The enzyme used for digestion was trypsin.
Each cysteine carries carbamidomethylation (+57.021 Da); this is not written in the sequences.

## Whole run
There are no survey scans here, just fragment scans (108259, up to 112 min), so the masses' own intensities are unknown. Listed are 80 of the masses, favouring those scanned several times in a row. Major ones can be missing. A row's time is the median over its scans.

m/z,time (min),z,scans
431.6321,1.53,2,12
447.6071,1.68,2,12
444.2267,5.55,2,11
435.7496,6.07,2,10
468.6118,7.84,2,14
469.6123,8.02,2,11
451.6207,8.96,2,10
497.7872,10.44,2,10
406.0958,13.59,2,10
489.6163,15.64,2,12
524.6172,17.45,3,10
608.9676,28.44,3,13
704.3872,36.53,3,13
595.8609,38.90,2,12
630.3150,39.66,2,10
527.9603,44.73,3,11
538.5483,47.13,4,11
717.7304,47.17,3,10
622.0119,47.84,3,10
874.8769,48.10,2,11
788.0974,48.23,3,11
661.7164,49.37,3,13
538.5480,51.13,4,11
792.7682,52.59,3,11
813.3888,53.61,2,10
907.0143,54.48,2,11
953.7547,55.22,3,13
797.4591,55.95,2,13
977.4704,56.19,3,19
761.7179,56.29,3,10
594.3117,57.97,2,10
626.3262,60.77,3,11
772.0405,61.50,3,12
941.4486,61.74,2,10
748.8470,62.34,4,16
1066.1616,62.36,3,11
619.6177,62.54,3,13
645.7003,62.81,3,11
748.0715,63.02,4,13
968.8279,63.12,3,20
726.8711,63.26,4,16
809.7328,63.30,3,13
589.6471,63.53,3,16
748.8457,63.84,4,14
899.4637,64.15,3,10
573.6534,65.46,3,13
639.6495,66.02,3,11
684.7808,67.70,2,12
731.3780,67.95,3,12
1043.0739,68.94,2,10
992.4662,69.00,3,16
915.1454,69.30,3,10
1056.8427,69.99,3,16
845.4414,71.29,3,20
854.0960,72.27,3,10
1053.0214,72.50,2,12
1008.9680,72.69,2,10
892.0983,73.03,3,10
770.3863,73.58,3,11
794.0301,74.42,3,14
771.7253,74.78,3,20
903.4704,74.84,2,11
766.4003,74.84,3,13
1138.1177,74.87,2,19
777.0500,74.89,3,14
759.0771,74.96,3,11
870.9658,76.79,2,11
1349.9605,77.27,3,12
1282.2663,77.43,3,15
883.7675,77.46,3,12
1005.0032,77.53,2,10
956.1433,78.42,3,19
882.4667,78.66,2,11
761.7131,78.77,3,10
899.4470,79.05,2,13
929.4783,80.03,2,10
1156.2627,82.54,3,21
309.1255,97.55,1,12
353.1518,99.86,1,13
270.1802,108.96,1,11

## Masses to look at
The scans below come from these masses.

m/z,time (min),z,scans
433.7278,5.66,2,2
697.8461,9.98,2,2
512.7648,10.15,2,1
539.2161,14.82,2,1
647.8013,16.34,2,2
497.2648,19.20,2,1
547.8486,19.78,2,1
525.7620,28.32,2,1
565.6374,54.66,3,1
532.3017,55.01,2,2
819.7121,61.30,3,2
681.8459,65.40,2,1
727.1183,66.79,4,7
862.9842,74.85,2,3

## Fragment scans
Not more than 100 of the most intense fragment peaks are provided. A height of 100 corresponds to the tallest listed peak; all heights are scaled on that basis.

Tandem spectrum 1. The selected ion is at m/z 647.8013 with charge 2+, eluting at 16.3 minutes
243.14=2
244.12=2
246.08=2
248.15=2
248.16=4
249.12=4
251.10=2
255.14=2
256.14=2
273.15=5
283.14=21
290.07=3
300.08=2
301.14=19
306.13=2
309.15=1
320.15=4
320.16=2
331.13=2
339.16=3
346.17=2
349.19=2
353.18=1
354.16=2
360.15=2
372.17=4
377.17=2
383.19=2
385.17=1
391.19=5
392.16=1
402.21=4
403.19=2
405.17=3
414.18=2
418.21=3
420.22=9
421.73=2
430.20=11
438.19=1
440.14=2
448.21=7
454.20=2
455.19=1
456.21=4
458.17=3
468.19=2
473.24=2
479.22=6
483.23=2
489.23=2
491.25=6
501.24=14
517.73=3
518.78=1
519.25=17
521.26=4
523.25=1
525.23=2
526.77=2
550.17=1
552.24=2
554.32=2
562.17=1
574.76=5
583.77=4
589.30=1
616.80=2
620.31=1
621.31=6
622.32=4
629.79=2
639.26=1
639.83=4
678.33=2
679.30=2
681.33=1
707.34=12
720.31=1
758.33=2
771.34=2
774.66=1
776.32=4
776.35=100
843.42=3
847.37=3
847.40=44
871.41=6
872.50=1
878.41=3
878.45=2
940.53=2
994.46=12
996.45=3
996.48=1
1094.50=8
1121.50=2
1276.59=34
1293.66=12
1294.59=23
Matched peaks:
y2	248.16
a4	273.15
b4-18	283.14
b4	301.14
AATF internal	391.19
a5	420.22
b5-18	430.20
b5	448.21
PAEC internal	458.17
y4	479.22
b6-18	501.24
b6	519.25
y11-18^2+	574.76
y11^2+	583.77
y6	679.30
y7	776.35
y8	847.40
y9	994.46
precursor	1294.59
Best candidate: GAATFAPAECATK 99%

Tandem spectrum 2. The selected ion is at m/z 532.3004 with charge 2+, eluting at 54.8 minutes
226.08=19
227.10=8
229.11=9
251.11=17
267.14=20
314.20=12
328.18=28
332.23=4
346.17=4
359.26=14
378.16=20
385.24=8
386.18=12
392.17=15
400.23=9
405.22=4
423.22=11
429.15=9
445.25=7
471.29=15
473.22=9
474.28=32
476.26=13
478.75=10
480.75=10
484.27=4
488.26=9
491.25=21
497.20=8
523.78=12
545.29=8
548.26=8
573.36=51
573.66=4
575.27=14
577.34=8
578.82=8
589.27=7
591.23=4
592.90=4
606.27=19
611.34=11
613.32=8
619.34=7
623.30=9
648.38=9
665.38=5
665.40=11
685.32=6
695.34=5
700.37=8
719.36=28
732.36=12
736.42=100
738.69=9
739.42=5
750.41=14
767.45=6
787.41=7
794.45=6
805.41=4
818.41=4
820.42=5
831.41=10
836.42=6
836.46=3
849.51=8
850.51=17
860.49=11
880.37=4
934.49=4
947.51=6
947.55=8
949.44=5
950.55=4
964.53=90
Matched peaks:
b3	328.18
y3	359.26
YVD internal	378.16
y4	474.28
b4	491.25
precursor-17^2+	523.78
y5	573.36
y6	736.42
b7	818.41
y7	849.51
y8-17	947.51
y8	964.53
Best candidate: VDLYVDLVK 99%

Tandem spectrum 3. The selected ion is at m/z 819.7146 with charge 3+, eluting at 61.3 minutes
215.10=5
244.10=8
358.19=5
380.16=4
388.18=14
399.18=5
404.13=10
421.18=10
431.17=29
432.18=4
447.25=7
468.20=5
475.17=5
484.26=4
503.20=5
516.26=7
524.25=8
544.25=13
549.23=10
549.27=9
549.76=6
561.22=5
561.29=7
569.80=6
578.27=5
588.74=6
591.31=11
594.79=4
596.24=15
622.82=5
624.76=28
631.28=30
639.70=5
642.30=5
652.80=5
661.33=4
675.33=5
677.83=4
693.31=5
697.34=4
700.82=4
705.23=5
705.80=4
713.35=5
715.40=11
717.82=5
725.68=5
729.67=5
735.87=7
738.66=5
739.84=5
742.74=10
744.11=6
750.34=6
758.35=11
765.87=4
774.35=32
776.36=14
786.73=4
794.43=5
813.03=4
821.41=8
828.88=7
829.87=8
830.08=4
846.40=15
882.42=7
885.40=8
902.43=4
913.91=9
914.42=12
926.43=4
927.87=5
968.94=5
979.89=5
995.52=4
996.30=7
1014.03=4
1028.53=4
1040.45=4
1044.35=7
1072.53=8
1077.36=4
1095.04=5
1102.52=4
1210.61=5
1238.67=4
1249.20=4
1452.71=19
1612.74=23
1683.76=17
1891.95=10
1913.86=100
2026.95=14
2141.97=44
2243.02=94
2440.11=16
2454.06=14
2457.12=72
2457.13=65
Matched peaks: no ion series assigned
Best candidate: unassigned

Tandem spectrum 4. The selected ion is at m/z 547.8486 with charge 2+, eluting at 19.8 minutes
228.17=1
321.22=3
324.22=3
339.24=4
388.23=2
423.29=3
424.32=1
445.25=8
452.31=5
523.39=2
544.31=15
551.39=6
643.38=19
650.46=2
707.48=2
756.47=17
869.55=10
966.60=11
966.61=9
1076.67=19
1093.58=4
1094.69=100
Matched peaks:
b3-18	321.22
b3	339.24
y4	388.23
PLIV internal	423.29
a4	424.32
y5	445.25
b4	452.31
a5	523.39
y6	544.31
b5	551.39
y7	643.38
b6	650.46
b7	707.48
y8	756.47
y9	869.55
y10	966.61
precursor	1094.69
Best candidate: KPLIVVGGGVR 99%

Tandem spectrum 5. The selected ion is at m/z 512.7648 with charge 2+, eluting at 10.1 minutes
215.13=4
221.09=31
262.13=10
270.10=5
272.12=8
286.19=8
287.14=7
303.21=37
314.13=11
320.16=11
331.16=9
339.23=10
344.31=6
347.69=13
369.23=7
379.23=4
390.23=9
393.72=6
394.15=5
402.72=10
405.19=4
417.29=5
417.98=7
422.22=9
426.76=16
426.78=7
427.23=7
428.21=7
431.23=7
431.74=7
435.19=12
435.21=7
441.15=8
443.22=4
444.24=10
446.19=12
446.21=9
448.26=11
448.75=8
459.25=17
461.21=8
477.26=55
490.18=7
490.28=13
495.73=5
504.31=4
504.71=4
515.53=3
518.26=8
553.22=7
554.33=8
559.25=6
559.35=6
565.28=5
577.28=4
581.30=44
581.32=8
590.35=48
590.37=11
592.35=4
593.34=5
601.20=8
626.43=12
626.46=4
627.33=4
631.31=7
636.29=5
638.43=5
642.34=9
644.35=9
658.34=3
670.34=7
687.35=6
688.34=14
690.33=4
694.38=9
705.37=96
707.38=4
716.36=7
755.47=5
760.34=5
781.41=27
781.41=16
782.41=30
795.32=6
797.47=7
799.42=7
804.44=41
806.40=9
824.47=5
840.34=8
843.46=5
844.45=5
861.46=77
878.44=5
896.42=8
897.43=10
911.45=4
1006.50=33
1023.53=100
Matched peaks:
b2	221.09
y2	262.13
GVD internal	272.12
b3	320.16
y3	390.23
y7-18^2+	393.72
y7^2+	402.72
y8^2+	431.23
b4	435.19
DLSK internal	444.24
y4-18	459.25
y4	477.26
y5	590.35
y6-18	687.35
y6-17	688.34
y6	705.37
y7	804.44
y8-18	843.46
y8-17	844.45
y8	861.46
b8	878.44
Best candidate: YGVDLSKDK 98%

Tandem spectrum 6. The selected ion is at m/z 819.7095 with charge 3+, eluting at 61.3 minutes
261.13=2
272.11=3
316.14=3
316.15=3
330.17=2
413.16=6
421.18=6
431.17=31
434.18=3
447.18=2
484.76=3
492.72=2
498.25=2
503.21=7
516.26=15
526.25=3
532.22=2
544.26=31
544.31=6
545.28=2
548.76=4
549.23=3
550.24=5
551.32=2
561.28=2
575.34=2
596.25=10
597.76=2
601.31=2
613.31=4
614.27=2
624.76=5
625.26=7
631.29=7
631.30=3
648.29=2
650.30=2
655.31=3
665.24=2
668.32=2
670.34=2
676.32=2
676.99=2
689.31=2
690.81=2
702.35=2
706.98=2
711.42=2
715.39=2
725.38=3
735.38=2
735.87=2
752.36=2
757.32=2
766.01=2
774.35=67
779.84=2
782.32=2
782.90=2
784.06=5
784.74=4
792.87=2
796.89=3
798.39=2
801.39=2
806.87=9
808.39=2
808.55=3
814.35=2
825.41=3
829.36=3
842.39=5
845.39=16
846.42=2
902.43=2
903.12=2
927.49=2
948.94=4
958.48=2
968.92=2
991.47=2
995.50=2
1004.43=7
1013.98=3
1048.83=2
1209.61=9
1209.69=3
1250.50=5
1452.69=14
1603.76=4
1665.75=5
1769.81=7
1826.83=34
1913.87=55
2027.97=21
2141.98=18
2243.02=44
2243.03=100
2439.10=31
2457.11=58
Matched peaks:
b3	316.14
b4-18	413.16
b4	431.17
VGWC internal	503.21
b5-18	526.25
b5	544.26
b11^2+	548.76
b6-17	614.27
b6	631.29
b8	801.39
y8-17	842.39
b9	902.43
y18-17^2+	948.94
y19^2+	1013.98
y16	1769.81
y17	1826.83
y18	1913.87
y20	2141.98
precursor	2457.11
Best candidate: Q(+0.98)VSDISGLTHGVGWCAPQQGACK 60%

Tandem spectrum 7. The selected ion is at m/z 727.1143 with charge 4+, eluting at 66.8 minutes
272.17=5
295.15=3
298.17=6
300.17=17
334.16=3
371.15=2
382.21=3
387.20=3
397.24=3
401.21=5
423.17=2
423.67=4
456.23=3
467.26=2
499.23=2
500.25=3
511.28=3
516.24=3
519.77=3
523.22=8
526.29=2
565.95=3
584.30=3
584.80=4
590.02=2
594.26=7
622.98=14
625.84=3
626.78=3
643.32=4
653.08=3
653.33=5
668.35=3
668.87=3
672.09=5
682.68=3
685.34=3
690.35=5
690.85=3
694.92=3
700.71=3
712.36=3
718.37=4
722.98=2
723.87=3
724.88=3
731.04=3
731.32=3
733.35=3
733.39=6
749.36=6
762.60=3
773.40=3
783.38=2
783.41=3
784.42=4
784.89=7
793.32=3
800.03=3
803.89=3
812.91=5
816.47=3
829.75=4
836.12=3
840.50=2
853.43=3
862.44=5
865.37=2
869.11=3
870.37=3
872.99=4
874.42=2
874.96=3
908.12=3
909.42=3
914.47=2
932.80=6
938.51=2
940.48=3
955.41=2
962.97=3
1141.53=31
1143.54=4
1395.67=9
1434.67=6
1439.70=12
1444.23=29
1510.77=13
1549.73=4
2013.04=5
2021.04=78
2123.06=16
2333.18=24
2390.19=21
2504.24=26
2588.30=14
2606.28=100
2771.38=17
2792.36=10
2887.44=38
Matched peaks: no ion series assigned
Best candidate: none found

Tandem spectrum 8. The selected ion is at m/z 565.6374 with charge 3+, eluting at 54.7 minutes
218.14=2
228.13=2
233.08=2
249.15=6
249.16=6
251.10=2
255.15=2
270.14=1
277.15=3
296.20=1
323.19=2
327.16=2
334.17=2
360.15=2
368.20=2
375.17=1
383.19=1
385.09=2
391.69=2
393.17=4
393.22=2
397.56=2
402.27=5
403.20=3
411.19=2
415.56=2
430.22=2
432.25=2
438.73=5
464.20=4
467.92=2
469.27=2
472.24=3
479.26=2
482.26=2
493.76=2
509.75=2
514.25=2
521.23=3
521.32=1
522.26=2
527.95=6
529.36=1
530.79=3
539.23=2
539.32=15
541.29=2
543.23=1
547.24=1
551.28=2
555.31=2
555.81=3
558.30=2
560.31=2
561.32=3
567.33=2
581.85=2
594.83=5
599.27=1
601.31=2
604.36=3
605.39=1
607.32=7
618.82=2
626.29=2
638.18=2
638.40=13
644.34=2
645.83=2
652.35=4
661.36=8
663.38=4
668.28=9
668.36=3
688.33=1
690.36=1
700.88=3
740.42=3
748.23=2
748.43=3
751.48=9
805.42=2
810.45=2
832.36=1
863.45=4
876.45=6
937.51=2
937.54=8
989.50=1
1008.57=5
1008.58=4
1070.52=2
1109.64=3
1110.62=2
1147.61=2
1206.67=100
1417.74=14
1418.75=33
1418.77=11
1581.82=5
Matched peaks:
a2	249.16
b2	277.15
PTAG internal	327.16
HAIA internal	393.22
y4	402.27
PDPT internal	411.19
y8-17^2+	432.25
y9^2+	469.27
ELVH internal	479.26
y15^3+	527.95
y5	539.32
y11^2+	555.31
y11^2+ iso1	555.81
y12-18^2+	594.83
y6	638.40
y13-18^2+	652.35
y13^2+	661.36
y14-18^2+	700.88
y7	751.48
y9	937.54
y10	1008.58
y11	1109.64
y12	1206.67
y14	1418.77
y15	1581.82
Best candidate: LYPDPTAGELVHAIAK 99%

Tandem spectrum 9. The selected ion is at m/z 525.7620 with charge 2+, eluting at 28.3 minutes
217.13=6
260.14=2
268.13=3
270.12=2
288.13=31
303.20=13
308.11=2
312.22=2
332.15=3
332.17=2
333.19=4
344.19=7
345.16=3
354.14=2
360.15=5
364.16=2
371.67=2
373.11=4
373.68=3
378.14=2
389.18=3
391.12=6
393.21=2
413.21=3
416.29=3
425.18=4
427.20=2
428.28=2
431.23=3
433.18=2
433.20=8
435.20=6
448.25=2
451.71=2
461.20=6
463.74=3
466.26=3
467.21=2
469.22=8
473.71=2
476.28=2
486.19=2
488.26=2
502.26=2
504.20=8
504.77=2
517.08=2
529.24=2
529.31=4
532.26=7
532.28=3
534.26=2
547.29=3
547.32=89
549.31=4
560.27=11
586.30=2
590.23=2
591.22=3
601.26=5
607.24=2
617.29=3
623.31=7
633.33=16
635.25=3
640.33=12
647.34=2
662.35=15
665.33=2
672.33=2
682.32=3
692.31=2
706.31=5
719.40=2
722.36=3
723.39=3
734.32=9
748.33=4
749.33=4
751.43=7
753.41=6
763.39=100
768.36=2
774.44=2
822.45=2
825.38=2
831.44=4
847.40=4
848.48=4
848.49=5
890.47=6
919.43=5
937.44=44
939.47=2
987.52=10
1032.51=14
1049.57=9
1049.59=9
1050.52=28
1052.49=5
Matched peaks: no ion series assigned
Best candidate: no peptide assigned

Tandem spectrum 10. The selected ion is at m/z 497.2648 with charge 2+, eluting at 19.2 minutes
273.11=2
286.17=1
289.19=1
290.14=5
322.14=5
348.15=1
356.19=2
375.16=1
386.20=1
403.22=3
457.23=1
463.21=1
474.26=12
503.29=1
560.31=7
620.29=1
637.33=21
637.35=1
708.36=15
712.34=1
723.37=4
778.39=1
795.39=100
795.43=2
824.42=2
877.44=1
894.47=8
Matched peaks:
y2-17	273.11
b3	286.17
y2	290.14
SAY internal	322.14
y3-17	386.20
y3	403.22
y4-17	457.23
YALD internal	463.21
y4	474.26
y5-17	620.29
y5	637.33
y6	708.36
y7	795.39
y8-17	877.44
y8	894.47
Best candidate: VVSAYALDR 99%
Further peaks fit a co-eluting peptide: GLTYGGSLAR [z=2] - y5 503.29, y6 560.31, y7 723.37, y8 824.42

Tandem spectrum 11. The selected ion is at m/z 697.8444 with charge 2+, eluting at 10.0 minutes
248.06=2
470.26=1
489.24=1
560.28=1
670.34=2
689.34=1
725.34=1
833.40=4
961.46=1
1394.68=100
Matched peaks: no ion series assigned
Best candidate: not identified

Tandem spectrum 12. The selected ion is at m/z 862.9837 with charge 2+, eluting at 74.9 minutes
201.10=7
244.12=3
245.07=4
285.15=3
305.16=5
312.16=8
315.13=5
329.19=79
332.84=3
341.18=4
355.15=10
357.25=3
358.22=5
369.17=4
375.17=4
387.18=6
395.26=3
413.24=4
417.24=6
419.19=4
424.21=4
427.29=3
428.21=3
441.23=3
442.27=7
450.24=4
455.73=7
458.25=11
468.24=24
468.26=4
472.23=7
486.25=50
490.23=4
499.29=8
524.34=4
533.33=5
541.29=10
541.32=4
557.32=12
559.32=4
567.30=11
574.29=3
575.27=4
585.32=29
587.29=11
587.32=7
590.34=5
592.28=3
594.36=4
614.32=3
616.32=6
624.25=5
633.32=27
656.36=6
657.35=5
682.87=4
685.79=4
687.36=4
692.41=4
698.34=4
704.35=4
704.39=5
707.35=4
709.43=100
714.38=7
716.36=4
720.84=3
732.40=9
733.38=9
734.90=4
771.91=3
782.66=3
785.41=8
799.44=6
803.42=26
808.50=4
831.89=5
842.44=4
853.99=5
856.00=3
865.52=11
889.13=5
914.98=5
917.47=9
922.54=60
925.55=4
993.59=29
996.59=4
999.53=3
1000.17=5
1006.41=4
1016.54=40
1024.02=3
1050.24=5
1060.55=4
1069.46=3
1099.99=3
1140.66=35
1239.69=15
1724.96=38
Matched peaks:
AGGV internal	285.15
y3-17	312.16
y3	329.19
b4-18	355.15
y4	442.27
b5-18	468.24
b5	486.25
y5	499.29
b6-18	567.30
b6	585.32
y7-17	692.41
a7	704.39
y7	709.43
b7-18	714.38
b7	732.40
b8-18	785.41
b8	803.42
y8	808.50
b9-18	842.44
precursor-18^2+	853.99
y9	865.52
b10	917.47
y10	922.54
y11	993.59
b11	1016.54
y12	1140.66
y13	1239.69
precursor	1724.96
Best candidate: VGDTIVFAGGVPLGIPGR 99%

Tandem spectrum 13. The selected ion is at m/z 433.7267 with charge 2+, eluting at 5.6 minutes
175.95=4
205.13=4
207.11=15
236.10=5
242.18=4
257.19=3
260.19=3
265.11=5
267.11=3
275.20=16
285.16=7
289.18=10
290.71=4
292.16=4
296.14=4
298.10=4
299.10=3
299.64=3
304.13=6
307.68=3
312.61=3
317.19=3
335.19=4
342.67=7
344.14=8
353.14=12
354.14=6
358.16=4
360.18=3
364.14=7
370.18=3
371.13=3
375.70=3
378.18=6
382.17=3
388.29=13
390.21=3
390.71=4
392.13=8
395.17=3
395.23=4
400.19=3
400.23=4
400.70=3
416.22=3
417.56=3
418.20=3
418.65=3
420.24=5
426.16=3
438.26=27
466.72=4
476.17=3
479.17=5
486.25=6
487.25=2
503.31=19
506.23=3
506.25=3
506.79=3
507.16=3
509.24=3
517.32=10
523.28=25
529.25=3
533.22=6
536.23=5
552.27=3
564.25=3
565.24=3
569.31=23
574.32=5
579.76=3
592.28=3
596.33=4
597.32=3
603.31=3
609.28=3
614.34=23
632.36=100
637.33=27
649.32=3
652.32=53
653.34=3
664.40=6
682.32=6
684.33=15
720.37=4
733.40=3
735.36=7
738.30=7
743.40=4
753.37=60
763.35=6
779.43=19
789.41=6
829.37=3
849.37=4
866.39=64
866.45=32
Matched peaks: no ion series assigned
Best candidate: unknown

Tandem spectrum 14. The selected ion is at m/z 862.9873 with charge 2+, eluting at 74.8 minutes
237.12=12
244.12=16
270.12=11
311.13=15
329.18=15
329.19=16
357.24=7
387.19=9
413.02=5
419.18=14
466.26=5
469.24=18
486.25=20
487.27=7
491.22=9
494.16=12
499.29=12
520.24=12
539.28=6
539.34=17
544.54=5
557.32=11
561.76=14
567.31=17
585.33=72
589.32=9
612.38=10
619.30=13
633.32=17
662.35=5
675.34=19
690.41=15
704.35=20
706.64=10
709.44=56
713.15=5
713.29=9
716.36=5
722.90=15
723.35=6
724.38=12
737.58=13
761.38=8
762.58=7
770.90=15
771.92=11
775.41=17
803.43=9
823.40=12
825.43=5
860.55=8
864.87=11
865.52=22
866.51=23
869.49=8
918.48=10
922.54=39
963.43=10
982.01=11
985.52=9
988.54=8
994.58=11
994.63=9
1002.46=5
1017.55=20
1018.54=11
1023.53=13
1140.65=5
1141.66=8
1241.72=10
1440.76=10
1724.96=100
The same precursor as scan 12 and at about the same time. Recurring here: that scan's b5, b6, b8, y3, y7, y9, y10 and y12.
Matched peaks:
y3	329.19
GDTI internal	387.19
b5	486.25
b6-18	567.31
b6	585.33
y6	612.38
y7	709.44
b8	803.43
y9	865.52
y10	922.54
y12	1140.65
precursor	1724.96
Best candidate: VGDTIVFAGGVPLGIPGR 90%

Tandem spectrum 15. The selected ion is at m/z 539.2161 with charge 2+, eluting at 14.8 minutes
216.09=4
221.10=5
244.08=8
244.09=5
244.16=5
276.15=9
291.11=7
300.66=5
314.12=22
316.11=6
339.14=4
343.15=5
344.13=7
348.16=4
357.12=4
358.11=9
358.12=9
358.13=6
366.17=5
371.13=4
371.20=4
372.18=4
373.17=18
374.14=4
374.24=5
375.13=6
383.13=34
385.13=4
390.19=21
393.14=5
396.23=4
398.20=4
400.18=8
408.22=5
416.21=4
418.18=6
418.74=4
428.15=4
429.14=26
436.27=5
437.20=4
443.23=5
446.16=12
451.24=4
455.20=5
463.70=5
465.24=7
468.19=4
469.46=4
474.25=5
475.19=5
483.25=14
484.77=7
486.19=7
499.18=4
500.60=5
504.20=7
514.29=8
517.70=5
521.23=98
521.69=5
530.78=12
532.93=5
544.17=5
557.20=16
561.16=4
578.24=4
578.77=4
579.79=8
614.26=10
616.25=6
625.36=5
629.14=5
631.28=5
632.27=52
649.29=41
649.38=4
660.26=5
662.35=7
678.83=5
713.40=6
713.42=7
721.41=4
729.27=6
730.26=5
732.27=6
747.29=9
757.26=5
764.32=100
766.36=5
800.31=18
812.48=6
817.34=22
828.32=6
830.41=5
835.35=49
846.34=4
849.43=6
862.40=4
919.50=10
Matched peaks:
DQ-28 internal	216.09
DQ internal	244.09
y2	276.15
b3	314.12
y3-18	372.18
y3-17	373.17
y6-17^2+	374.14
DQM internal	375.13
y3	390.19
y7^2+	418.18
b4	429.14
MADQ internal	446.16
y8-17^2+	475.19
y4-17	504.20
y4	521.23
b5	557.20
y5-18	631.28
y5-17	632.27
y5	649.29
y6-17	747.29
y6	764.32
y7-18	817.34
y7	835.35
Best candidate: (-17.03)-QMADQMNEK 99%

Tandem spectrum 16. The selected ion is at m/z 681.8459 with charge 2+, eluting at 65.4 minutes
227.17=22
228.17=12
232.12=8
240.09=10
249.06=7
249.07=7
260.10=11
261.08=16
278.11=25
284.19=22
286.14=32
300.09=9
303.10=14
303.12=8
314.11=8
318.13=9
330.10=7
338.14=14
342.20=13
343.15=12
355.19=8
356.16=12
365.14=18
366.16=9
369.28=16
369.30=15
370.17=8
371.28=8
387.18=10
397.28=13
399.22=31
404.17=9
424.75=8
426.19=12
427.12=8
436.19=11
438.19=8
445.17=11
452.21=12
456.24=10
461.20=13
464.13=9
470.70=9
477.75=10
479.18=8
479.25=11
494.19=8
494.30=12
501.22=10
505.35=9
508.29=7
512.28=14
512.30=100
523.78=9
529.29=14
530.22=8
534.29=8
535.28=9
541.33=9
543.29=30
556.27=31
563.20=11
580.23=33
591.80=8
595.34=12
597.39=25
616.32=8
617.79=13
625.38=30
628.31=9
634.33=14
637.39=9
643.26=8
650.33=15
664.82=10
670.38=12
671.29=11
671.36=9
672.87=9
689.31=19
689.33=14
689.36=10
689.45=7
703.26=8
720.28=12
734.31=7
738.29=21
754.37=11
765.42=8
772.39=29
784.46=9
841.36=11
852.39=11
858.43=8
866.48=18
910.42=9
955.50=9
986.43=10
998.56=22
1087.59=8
Matched peaks:
y2	278.11
b3	284.19
GID internal	286.14
IDL internal	342.20
y3	365.14
DLGT internal	387.18
b4	397.28
IGID internal	399.22
TTNS internal	404.17
y4	479.18
b5	512.30
y5-17	563.20
y5	580.23
a6	597.39
b6	625.38
y7-18	720.28
y7	738.29
b9-18	866.48
Best candidate: IIGIDLGTTNSCV 99%

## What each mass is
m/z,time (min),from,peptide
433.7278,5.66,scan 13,no label
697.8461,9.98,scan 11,no label
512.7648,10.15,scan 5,YGVDLSKDK
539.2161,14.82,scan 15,(-17.03)-QMADQMNEK
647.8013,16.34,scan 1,GAATFAPAECATK
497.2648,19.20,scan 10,VVSAYALDR
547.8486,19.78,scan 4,KPLIVVGGGVR
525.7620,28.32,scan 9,no label
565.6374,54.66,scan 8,LYPDPTAGELVHAIAK
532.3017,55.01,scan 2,VDLYVDLVK
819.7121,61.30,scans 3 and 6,Q(+0.98)VSDISGLTHGVGWCAPQQGACK (uncertain)
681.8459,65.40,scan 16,IIGIDLGTTNSCV
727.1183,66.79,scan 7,no label
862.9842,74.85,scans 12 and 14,VGDTIVFAGGVPLGIPGR